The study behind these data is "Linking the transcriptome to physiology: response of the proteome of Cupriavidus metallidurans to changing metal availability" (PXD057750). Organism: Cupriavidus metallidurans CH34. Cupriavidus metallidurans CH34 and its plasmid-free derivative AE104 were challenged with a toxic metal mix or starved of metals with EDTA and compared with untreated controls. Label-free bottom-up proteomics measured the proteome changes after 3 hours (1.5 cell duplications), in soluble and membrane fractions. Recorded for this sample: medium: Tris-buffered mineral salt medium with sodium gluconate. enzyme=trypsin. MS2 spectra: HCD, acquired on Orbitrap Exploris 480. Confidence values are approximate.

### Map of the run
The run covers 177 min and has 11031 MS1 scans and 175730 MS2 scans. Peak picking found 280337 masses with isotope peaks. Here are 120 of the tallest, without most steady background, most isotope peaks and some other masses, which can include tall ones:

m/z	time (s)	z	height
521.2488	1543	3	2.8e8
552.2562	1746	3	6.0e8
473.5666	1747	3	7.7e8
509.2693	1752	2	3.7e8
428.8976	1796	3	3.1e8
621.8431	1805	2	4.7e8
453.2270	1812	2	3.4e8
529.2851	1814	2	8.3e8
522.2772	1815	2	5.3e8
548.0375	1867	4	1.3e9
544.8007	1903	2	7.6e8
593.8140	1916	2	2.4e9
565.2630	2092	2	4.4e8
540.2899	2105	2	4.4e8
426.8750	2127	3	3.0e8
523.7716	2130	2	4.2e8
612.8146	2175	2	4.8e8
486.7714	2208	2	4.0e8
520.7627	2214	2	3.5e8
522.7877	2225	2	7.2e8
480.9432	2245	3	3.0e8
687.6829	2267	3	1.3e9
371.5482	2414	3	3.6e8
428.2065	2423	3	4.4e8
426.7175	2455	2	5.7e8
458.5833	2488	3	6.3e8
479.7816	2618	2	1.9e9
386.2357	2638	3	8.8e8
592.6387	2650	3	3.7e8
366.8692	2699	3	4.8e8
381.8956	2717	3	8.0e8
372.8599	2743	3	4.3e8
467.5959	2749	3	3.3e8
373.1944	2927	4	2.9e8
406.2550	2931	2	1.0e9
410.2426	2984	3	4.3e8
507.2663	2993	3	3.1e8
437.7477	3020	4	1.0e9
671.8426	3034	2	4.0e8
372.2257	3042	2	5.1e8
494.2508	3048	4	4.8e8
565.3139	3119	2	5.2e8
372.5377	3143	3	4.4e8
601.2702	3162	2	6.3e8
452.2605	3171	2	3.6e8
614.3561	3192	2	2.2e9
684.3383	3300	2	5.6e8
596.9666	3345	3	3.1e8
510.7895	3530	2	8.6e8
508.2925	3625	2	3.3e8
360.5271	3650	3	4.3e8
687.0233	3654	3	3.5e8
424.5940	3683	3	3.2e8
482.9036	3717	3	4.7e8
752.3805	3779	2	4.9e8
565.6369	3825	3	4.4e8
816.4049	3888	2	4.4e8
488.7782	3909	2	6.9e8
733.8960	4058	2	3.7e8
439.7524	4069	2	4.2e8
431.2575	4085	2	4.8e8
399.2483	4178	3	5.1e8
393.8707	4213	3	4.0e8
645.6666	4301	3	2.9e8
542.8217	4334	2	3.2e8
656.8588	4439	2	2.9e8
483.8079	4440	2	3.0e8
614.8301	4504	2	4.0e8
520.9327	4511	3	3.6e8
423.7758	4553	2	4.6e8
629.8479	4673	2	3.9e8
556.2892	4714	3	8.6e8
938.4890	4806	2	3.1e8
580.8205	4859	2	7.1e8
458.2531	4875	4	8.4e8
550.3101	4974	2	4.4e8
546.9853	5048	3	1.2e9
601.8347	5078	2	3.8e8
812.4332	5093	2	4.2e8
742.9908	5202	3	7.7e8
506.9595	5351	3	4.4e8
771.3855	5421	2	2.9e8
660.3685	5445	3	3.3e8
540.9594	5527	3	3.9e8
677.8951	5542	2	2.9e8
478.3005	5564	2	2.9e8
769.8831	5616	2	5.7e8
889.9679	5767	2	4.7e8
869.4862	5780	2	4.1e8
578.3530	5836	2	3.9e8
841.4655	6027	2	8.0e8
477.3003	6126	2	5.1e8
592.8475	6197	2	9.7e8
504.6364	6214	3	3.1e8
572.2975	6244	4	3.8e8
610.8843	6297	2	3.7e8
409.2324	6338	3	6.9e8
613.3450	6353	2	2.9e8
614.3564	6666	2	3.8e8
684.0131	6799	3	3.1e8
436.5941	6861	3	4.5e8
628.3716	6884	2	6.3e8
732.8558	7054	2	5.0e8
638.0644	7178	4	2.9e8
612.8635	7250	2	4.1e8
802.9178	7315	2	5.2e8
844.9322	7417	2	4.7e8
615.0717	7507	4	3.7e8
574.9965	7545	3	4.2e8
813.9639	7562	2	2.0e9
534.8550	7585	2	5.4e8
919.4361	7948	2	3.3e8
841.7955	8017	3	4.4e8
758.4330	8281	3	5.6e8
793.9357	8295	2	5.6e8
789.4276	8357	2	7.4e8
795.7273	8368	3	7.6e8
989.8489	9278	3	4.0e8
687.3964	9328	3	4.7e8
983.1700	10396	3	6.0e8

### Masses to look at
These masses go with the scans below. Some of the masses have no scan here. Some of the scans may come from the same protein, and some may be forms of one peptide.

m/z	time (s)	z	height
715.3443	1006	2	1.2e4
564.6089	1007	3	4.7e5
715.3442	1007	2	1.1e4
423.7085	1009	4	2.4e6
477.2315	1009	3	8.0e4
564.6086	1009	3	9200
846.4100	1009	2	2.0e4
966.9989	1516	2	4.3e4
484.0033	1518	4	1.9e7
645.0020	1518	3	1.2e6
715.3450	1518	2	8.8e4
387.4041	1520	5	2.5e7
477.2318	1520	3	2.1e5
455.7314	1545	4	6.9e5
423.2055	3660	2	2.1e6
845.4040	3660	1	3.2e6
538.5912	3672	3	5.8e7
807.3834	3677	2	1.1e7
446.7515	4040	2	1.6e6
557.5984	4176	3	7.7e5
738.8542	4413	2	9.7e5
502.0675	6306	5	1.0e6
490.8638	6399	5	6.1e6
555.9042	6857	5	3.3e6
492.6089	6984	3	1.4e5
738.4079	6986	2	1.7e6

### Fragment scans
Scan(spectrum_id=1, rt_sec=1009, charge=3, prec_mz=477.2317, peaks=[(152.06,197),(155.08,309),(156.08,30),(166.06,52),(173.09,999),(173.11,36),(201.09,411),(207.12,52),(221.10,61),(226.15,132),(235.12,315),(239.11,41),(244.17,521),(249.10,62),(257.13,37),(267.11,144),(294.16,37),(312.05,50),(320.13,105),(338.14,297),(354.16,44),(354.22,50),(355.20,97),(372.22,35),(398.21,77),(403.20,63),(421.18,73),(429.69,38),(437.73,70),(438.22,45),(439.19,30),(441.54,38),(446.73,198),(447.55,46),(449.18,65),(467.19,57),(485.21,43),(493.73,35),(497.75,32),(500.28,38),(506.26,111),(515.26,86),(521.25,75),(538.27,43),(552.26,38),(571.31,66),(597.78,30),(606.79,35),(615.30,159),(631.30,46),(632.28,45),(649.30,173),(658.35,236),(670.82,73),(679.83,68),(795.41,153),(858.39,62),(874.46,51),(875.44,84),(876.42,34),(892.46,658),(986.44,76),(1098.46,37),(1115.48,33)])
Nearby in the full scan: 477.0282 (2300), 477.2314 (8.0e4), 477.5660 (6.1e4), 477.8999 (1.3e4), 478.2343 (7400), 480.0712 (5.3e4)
Match: AEAEHPHSAQQPK
ID confidence: secure
Peak identities: {"173.09": "a2", "892.46": "y8", "244.17": "y2", "201.09": "b2", "235.12": "int(HP)", "338.14": "int(AEH)", "658.35": "y6", "446.73": "y8++", "649.30": "int(PHSAQQ)", "615.30": "y11++", "795.41": "y7", "267.11": "int(EH)", "226.15": "y2-H2O", "506.26": "y9-H2O++", "320.13": "int(AEH-H2O)", "355.20": "y3-NH3", "515.26": "y9++", "875.44": "y8-NH3", "398.21": "y7++", "521.25": "int(PHSAQ)", "421.18": "b8-H2O++", "670.82": "y12-H2O++", "437.73": "y8-H2O++", "679.83": "y12++", "571.31": "y5", "249.10": "int(EH-H2O)", "467.19": "int(EAEH)", "207.12": "int(HP-CO)", "874.46": "y8-H2O", "354.22": "y3-H2O", "438.22": "y8-NH3++", "239.11": "int(EH-CO)", "500.28": "y4", "257.13": "int(QQ)", "372.22": "y3", "606.79": "y11-NH3++"}

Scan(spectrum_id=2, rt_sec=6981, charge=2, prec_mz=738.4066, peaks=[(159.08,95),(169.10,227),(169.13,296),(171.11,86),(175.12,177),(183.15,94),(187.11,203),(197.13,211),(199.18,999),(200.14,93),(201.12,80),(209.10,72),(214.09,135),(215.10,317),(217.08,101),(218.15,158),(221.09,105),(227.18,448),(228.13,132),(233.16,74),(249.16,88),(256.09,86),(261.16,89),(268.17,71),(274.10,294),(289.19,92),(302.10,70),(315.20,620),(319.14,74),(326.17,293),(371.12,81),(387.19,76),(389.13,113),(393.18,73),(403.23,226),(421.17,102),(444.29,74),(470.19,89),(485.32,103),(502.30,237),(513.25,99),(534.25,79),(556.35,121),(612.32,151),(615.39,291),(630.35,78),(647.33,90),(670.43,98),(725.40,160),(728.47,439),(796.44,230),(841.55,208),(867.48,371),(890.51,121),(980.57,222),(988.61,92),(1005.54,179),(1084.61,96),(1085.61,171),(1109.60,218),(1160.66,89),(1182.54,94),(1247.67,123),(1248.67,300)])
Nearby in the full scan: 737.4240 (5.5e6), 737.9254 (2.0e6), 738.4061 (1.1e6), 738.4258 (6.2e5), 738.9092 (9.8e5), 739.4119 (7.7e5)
Match: VDTGDFIIIVNAAK
ID confidence: secure
Peak identities: {"728.47": "y7", "215.10": "b2", "274.10": "int(DTG)", "615.39": "y6", "502.30": "y5", "403.23": "y4", "841.55": "y8", "187.11": "a2", "218.15": "y2", "389.13": "int(DTGD)", "421.17": "int(TGDF)", "200.14": "y2-H2O", "289.19": "y3", "988.61": "y9", "1160.66": "y11", "470.19": "b5-H2O", "256.09": "int(DTG-H2O)", "201.12": "y2-NH3"}

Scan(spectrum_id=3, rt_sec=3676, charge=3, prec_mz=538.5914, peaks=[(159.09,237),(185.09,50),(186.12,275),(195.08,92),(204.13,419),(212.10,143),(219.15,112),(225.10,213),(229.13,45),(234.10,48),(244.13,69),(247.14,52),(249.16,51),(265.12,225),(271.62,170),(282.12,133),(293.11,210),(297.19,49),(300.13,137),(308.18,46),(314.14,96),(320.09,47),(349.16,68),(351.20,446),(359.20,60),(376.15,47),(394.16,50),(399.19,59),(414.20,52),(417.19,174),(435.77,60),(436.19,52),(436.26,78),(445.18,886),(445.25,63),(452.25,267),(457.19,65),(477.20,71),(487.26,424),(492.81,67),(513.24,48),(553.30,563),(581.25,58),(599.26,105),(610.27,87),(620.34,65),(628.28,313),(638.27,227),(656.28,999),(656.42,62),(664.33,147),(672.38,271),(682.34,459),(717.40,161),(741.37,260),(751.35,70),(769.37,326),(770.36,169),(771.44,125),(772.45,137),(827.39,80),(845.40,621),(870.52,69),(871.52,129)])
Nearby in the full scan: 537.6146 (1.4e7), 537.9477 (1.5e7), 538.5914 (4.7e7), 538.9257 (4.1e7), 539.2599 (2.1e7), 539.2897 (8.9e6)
Match: HSGYPGGIYETTFGK
ID confidence: secure
Peak identities: {"656.28": "b7", "445.18": "b4", "845.40": "y7", "553.30": "y5", "682.34": "y6", "351.20": "y3", "204.13": "y2", "769.37": "b8", "628.28": "a7", "186.12": "y2-H2O", "452.25": "y4", "741.37": "a8", "638.27": "b7-H2O", "265.12": "int(YE-CO)", "225.10": "b2", "293.11": "int(YE)", "271.62": "b5++", "664.33": "y6-H2O", "212.10": "int(PGG)", "300.13": "b6++", "282.12": "b3", "599.26": "b6", "827.39": "y7-H2O", "751.35": "b8-H2O", "581.25": "b6-H2O", "414.20": "y7-H2O++", "394.16": "int(YET)", "376.15": "int(YET-H2O)"}

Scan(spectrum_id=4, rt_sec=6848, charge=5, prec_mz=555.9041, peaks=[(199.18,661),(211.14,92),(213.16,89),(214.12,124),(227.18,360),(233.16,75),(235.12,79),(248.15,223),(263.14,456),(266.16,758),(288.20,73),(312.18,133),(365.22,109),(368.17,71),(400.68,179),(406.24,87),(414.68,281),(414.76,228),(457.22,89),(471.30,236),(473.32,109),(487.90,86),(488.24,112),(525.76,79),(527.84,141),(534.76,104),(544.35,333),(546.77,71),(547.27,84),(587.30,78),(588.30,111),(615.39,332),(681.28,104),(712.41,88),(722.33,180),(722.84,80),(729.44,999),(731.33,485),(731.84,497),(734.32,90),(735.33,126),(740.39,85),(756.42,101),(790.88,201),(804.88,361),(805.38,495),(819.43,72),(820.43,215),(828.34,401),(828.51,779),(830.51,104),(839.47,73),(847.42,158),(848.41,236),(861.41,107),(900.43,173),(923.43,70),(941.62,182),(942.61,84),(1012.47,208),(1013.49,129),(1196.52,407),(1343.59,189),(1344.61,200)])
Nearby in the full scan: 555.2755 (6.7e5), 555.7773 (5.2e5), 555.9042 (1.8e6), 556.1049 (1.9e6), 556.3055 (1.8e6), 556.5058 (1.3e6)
Match: HKPEFTPHVDTGDFIIIVNAAK[Carbamidomethyl]LR
ID confidence: uncertain
Peak identities: {"729.44": "y6", "828.51": "y7", "266.16": "b2", "199.18": "int(II-CO)", "805.38": "b14++ isotope", "804.88": "b14++", "227.18": "int(II)", "544.35": "y4", "615.39": "y5", "471.30": "y8++", "414.76": "y7++", "248.15": "b2-H2O", "527.84": "y9++", "214.12": "int(VN)", "365.22": "y6++", "473.32": "y3", "861.41": "b15++", "213.16": "int(IV)", "712.41": "y6-NH3", "406.24": "y7-NH3++", "487.90": "b13+++", "235.12": "int(PH)", "288.20": "y2"}

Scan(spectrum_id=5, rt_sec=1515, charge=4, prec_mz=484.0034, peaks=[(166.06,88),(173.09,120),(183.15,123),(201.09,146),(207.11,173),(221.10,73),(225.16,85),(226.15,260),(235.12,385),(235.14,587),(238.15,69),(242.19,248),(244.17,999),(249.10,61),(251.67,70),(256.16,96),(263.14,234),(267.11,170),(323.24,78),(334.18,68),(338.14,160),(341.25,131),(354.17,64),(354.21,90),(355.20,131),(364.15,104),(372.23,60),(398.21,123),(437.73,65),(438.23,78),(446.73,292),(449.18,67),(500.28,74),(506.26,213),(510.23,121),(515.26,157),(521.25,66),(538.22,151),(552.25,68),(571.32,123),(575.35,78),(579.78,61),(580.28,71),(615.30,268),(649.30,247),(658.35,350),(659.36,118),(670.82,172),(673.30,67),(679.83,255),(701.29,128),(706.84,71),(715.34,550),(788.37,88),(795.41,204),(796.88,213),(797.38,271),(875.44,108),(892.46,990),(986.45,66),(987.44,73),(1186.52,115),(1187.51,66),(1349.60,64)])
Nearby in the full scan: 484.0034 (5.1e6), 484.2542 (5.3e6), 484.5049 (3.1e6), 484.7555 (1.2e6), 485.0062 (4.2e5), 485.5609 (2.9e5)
Compared with scan 1, this peptide measures about 503.31 Da heavier. Shared peaks include that scan's y6, y7, y7++, y8, y8++, y9++, y11++ and y12++.
Match: LKVYAEAEHPHSAQQPK
ID confidence: secure
Peak identities: {"244.17": "y2", "892.46": "y8", "235.14": "int(VY-CO)", "715.34": "y13++", "658.35": "y6", "446.73": "y8++", "797.38": "y14++ isotope", "615.30": "y11++", "226.15": "y2-H2O", "679.83": "y12++", "242.19": "b2", "649.30": "int(PHSAQQ)", "263.14": "int(VY)", "506.26": "y9-H2O++", "796.88": "y14++", "795.41": "y7", "670.82": "y12-H2O++", "267.11": "int(EH)", "515.26": "y9++", "201.09": "int(AE)", "341.25": "b3", "355.20": "y3-NH3", "398.21": "y7++", "571.32": "y5", "173.09": "int(AE-CO)", "875.44": "y8-NH3", "364.15": "int(YAE)", "354.21": "y3-H2O", "788.37": "y14-NH3++", "225.16": "b2-NH3", "323.24": "b3-H2O", "575.35": "b5", "500.28": "y4", "334.18": "int(VYA)", "521.25": "int(PHSAQ)", "437.73": "y8-H2O++", "249.10": "int(EH-H2O)", "579.78": "y10++", "372.23": "y3"}

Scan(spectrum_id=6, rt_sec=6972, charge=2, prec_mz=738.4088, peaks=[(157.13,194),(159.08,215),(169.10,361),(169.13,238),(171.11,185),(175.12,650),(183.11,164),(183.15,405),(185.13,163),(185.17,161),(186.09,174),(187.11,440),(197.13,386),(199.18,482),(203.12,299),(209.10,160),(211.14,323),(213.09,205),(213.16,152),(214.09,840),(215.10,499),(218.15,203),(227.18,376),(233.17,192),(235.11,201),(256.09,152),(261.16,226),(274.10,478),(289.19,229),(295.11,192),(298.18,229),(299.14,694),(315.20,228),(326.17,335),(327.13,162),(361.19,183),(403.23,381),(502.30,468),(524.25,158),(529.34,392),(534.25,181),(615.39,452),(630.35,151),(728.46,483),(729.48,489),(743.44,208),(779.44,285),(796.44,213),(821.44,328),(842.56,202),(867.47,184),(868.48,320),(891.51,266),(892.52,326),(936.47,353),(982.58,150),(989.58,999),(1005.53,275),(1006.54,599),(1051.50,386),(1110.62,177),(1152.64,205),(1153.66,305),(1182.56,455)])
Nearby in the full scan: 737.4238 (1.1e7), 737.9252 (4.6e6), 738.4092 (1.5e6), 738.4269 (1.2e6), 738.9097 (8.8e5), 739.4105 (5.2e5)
The same precursor as scan 2 and at about the same time. Recurring here: scan 2's b2, y2, y3, y4, y5, y6 and y7.
Match: VDTGDFIIIVNAAK
ID confidence: secure
Peak identities: {"215.10": "b2", "728.46": "y7", "502.30": "y5", "615.39": "y6", "187.11": "a2", "403.23": "y4", "289.19": "y3", "218.15": "y2"}

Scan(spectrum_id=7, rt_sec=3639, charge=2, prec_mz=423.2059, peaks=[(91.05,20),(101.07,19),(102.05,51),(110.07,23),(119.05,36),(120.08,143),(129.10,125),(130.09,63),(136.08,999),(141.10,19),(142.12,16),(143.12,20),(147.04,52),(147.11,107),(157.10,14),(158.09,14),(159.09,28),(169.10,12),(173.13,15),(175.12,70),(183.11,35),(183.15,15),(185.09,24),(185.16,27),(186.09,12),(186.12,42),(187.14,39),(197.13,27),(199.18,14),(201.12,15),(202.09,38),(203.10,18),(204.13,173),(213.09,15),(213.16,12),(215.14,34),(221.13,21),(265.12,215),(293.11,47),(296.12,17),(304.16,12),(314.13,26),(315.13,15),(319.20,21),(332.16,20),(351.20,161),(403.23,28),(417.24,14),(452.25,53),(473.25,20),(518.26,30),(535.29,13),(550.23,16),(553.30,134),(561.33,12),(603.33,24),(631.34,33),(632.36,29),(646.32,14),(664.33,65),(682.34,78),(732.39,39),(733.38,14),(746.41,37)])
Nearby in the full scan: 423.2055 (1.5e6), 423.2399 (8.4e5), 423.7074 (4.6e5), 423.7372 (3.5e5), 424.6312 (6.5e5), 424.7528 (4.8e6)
Relative to scan 3, this peptide measures about 768.36 Da lighter. Recurring here: scan 3's y2, y3, y4, y5 and y6.
Match: YETTFGK
ID confidence: secure
Peak identities: {"136.08": "immonium Y", "265.12": "a2", "204.13": "y2", "351.20": "y3", "120.08": "immonium F", "553.30": "y5", "129.10": "y1-H2O", "147.11": "y1", "682.34": "y6", "664.33": "y6-H2O", "130.09": "y1-NH3", "452.25": "y4", "102.05": "immonium E", "293.11": "b2", "186.12": "y2-H2O", "185.09": "int(TT-H2O)", "203.10": "int(TT)", "535.29": "y5-H2O"}

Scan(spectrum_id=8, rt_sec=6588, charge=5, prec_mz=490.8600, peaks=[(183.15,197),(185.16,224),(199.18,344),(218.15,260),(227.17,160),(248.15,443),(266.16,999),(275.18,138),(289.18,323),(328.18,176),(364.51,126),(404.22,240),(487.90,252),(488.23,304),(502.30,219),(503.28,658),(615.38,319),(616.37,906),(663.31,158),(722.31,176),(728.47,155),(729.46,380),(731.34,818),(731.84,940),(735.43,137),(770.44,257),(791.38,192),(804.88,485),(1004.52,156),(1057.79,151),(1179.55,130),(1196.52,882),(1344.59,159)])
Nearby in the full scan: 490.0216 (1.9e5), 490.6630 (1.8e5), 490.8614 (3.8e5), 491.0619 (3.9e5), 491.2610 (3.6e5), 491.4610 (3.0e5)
Match: HKPEFTPHVDTGDFIIIVN[Deamidated]AAK
ID confidence: probable
Peak identities: {"266.16": "b2", "731.84": "b13++ isotope", "616.37": "y6", "731.34": "b13++", "503.28": "y5", "804.88": "b14++", "248.15": "b2-H2O", "729.46": "y7", "199.18": "int(II-CO)", "289.18": "y3", "488.23": "b13+++ isotope", "218.15": "y2", "487.90": "b13+++", "404.22": "y4", "328.18": "int(IVN[Deamidated])", "227.17": "int(II)"}

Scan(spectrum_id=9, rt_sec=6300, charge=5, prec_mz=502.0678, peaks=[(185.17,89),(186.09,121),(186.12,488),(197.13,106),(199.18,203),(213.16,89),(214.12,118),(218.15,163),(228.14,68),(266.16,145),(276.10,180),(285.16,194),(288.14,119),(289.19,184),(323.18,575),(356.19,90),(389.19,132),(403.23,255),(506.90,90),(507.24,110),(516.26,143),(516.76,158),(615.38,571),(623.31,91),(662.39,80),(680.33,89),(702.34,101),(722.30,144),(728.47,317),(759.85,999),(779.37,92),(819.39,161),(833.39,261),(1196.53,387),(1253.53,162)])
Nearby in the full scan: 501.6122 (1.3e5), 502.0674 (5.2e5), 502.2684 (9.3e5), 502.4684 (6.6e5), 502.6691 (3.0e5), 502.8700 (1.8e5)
Match: HK[Carbamidomethyl]PEFTPHVDTGDFIIIVNAAK
ID confidence: uncertain
Alternatives: H[Carbamidomethyl]KPEFTPHVDTGDFIIIVNAAK (outside chance); HKPEFTPH[Carbamidomethyl]VDTGDFIIIVNAAK (outside chance)
The peaks do not settle the modification site.
Peak identities for the leading candidate: {"759.85": "b13++", "323.18": "b2", "615.38": "y6", "186.12": "int(VN-CO)", "728.47": "y7", "833.39": "b14++", "403.23": "y4", "285.16": "int(VNA)", "289.19": "y3", "218.15": "y2", "516.76": "b8++ isotope", "516.26": "b8++", "186.09": "int(NA)", "214.12": "int(VN)", "507.24": "b13+++ isotope", "702.34": "b12++", "623.31": "b10++", "506.90": "b13+++", "356.19": "int(VNAA)", "185.17": "int(IV-CO)", "213.16": "int(IV)"}

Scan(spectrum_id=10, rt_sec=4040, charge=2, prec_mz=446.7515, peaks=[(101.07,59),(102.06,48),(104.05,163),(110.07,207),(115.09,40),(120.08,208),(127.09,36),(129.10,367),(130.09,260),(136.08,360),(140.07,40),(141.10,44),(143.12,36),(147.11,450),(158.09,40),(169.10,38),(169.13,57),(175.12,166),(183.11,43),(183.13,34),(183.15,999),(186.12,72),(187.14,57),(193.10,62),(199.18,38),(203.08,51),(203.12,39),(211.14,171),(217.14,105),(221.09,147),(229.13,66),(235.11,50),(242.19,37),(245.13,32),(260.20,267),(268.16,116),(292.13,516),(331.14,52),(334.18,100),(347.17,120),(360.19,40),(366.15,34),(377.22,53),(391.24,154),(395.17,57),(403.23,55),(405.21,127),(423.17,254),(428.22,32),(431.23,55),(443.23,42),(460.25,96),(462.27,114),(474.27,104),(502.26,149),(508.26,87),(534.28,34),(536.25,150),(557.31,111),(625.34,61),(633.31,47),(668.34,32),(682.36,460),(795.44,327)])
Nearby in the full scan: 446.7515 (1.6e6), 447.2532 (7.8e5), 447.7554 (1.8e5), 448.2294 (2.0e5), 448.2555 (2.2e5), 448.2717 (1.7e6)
Match: PLGYAMIK
ID confidence: secure
Peak identities: {"183.15": "a2", "292.13": "int(GYA)", "682.36": "y6", "147.11": "y1", "129.10": "y1-H2O", "136.08": "immonium Y", "795.44": "y7", "260.20": "y2", "130.09": "y1-NH3", "423.17": "int(GYAM)", "211.14": "b2", "104.05": "immonium M", "391.24": "y3", "502.26": "b5", "221.09": "int(GY)", "405.21": "int(LGYA)", "268.16": "b3", "462.27": "y4", "217.14": "int(MI-CO)", "474.27": "a5", "334.18": "int(LGY)", "193.10": "int(GY-CO)", "625.34": "y5", "431.23": "b4", "403.23": "a4", "203.08": "int(AM)", "235.11": "int(YA)", "633.31": "b6", "366.15": "int(YAM)", "245.13": "int(MI)"}

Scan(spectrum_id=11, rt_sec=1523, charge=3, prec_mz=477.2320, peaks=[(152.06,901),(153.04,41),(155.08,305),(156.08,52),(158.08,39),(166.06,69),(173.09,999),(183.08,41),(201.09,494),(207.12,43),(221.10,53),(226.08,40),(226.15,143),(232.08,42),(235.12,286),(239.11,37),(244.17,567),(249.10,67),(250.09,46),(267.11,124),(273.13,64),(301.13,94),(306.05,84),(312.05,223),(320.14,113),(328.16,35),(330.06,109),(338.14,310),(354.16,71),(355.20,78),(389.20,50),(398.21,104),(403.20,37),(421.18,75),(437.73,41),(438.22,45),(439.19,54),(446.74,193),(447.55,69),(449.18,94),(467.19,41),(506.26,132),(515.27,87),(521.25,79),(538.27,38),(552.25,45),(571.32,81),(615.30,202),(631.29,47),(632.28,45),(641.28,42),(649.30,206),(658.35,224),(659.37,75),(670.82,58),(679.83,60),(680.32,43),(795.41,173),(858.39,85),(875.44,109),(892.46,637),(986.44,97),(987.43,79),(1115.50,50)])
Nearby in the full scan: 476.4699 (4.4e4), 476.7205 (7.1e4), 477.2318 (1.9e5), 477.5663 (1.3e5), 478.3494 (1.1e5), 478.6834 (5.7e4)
Same precursor as scan 1, but 9 min later. Recurring here: scan 1's y6, y7, y7++, y8, y8++, y9++, y11++ and y12++.
Match: AEAEHPHSAQQPK
ID confidence: secure
Peak identities: {"173.09": "a2", "892.46": "y8", "244.17": "y2", "201.09": "b2", "338.14": "int(AEH)", "235.12": "int(HP)", "658.35": "y6", "649.30": "int(PHSAQQ)", "615.30": "y11++", "446.74": "y8++", "795.41": "y7", "226.15": "y2-H2O", "506.26": "y9-H2O++", "267.11": "int(EH)", "320.14": "int(AEH-H2O)", "875.44": "y8-NH3", "398.21": "y7++", "515.27": "y9++", "571.32": "y5", "521.25": "int(PHSAQ)", "421.18": "b8-H2O++", "249.10": "int(EH-H2O)", "679.83": "y12++", "670.82": "y12-H2O++", "389.20": "y7-H2O++", "438.22": "y8-NH3++", "207.12": "int(HP-CO)", "437.73": "y8-H2O++", "183.08": "b2-H2O", "239.11": "int(EH-CO)"}

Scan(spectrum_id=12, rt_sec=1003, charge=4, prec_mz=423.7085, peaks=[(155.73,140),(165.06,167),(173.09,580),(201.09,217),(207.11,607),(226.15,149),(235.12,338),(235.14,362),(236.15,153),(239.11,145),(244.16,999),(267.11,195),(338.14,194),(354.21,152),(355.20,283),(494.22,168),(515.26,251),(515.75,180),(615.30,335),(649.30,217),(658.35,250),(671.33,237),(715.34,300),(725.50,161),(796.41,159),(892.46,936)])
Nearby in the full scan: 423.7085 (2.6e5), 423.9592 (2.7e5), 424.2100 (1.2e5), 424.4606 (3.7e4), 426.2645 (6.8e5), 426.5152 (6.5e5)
Compared with scan 5, the neutral mass is about 241.18 Da lighter. Shared peaks include that scan's y2, y6, y8, y9++, y11++ and y13++.
Match: VYAEAEHPHSAQQPK
ID confidence: probable
Peak identities: {"244.16": "y2", "892.46": "y8", "173.09": "int(AE-CO)", "235.14": "a2", "235.12": "int(HP)", "615.30": "y11++", "715.34": "y13++", "355.20": "y3-NH3", "515.26": "y9++", "658.35": "y6", "201.09": "int(AE)", "267.11": "int(EH)", "338.14": "int(AEH)", "354.21": "y3-H2O", "226.15": "y2-H2O", "239.11": "int(EH-CO)"}

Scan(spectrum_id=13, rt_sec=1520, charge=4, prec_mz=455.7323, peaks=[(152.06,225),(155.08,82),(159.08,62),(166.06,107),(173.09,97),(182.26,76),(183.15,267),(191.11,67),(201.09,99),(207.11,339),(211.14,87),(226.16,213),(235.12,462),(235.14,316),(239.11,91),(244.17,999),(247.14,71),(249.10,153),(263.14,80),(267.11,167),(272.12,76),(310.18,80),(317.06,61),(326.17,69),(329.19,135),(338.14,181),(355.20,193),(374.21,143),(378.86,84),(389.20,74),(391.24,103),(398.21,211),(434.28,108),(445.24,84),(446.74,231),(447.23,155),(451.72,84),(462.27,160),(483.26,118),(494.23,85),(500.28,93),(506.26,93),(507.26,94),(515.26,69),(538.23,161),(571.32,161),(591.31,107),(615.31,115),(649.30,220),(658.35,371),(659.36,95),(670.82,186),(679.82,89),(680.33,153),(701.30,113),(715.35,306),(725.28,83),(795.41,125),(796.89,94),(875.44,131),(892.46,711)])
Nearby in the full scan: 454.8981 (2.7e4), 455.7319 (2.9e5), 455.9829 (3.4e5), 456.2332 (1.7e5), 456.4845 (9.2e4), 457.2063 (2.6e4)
Relative to scan 5, this peptide measures about 113.08 Da lighter. Recurring here: that scan's y7++, y8, y8++, y9++, y11++, y12++, y13++ and y14++. Moved by the same mass: scan 5's b5 to 462.27 (b4 here).
Match: KVYAEAEHPHSAQQPK
ID confidence: secure
Peak identities: {"244.17": "y2", "892.46": "y8", "235.12": "int(HP)", "658.35": "y6", "235.14": "int(VY-CO)", "715.35": "y13++", "446.74": "y8++", "649.30": "int(PHSAQQ)", "226.16": "y2-H2O", "398.21": "y7++", "355.20": "y3-NH3", "670.82": "y12-H2O++", "338.14": "int(AEH)", "267.11": "int(EH)", "571.32": "y5", "462.27": "b4", "249.10": "int(EH-H2O)", "374.21": "b3-NH3", "875.44": "y8-NH3", "795.41": "y7", "483.26": "y4-NH3", "615.31": "y11++", "434.28": "a4", "591.31": "b5", "391.24": "b3", "201.09": "int(AE)", "173.09": "int(AE-CO)", "796.89": "y14++", "506.26": "y9-H2O++", "500.28": "y4", "239.11": "int(EH-CO)", "679.82": "y12++", "211.14": "b2-NH3", "445.24": "b4-NH3", "263.14": "int(VY)", "272.12": "int(AEA)", "389.20": "y7-H2O++", "515.26": "y9++", "159.08": "int(SA)"}

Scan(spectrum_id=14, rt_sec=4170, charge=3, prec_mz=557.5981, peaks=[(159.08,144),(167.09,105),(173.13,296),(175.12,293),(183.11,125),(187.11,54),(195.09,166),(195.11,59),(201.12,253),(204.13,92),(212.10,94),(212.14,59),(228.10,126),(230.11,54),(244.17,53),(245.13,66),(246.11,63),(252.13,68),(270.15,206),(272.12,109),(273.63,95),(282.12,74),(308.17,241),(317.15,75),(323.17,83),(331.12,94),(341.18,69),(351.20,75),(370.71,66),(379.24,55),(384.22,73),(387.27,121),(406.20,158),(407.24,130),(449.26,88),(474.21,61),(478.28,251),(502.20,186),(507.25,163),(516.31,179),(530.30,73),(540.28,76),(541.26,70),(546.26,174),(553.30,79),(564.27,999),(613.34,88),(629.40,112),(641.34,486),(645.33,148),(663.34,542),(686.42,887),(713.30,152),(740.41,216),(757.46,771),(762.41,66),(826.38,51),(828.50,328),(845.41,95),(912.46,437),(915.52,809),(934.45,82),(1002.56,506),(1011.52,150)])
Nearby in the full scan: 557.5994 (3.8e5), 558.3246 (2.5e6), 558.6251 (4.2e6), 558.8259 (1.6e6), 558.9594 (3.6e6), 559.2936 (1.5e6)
Match: [Carbamidomethyl]-HSGYPGGIYETTFGK
ID confidence: outside chance
Alternatives: H[Carbamidomethyl]SGYPGGIYETTFGK (outside chance)
The peaks do not settle the modification site.
Peak identities for the leading candidate: {"502.20": "b4", "195.09": "b1", "713.30": "b7", "167.09": "a1", "845.41": "y7", "204.13": "y2", "553.30": "y5", "351.20": "y3", "282.12": "b2", "474.21": "a4", "187.11": "y2-NH3", "826.38": "b8"}

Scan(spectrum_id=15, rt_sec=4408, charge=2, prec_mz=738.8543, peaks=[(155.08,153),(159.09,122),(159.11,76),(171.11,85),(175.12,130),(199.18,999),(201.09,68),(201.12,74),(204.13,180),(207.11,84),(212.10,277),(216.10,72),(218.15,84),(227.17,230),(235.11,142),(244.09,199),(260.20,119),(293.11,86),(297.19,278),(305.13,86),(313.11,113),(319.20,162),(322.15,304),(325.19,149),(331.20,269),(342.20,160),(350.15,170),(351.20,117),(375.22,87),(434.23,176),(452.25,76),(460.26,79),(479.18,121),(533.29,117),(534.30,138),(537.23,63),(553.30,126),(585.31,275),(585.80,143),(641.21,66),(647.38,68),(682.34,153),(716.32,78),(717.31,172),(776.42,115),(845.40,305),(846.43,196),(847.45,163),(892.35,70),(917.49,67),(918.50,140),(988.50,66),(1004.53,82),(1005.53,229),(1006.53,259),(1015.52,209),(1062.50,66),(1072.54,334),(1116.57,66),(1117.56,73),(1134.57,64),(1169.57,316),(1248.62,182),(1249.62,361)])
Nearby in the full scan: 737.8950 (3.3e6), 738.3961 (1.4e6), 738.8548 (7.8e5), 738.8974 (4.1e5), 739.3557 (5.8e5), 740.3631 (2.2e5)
Relative to scan 3, this peptide measures about 137.06 Da lighter. Recurring here: that scan's y2, y3, y4, y5, y6 and y7.
Match: SGYPGGIYETTFGK
ID confidence: secure
Peak identities: {"1072.54": "y10", "1169.57": "y11", "845.40": "y7", "212.10": "int(PGG)", "585.31": "y11++", "1015.52": "y9", "204.13": "y2", "682.34": "y6", "325.19": "int(PGGI)", "553.30": "y5", "351.20": "y3", "452.25": "y4"}

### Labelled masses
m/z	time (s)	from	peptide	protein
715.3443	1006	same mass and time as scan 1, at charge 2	AEAEHPHSAQQPK	rplM
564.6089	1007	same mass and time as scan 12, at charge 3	VYAEAEHPHSAQQPK	rplM
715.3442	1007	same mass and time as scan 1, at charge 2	AEAEHPHSAQQPK	rplM
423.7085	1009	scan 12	VYAEAEHPHSAQQPK	rplM
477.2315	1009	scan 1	AEAEHPHSAQQPK	rplM
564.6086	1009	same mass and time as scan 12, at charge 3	VYAEAEHPHSAQQPK	rplM
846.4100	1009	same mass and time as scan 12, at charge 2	VYAEAEHPHSAQQPK	rplM
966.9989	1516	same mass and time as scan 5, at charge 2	LKVYAEAEHPHSAQQPK	rplM
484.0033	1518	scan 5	LKVYAEAEHPHSAQQPK	rplM
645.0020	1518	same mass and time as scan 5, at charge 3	LKVYAEAEHPHSAQQPK	rplM
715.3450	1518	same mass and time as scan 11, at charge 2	AEAEHPHSAQQPK	rplM
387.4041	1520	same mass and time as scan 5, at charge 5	LKVYAEAEHPHSAQQPK	rplM
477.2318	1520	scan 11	AEAEHPHSAQQPK	rplM
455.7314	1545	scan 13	KVYAEAEHPHSAQQPK	rplM
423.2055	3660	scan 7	YETTFGK	rplM
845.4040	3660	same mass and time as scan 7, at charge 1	YETTFGK	rplM
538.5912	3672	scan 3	HSGYPGGIYETTFGK	rplM
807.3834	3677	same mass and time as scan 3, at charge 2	HSGYPGGIYETTFGK	rplM
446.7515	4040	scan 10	PLGYAMIK	rplM
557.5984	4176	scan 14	[Carbamidomethyl]-HSGYPGGIYETTFGK (only a guess)	rplM, if the peptide is right
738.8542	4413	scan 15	SGYPGGIYETTFGK	rplM
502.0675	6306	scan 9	HK[Carbamidomethyl]PEFTPHVDTGDFIIIVNAAK (only a guess)	rplM, if the peptide is right
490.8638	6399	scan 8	HKPEFTPHVDTGDFIIIVN[Deamidated]AAK	rplM
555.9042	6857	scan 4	HKPEFTPHVDTGDFIIIVNAAK[Carbamidomethyl]LR (only a guess)	rplM, if the peptide is right
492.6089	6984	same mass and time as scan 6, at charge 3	VDTGDFIIIVNAAK	rplM
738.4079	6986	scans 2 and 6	VDTGDFIIIVNAAK	rplM

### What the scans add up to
- Scans 1, 2, 3, 5, 6, 7, 8, 10, 11, 12, 13 and 15: 10 peptides of Large ribosomal subunit protein uL13 (rplM, Q1LRD0). These scans cover residues 40-61, 77-91, 113-120 and 122-138 of its 142 residues. Scans 4, 9 and 14 may belong here too.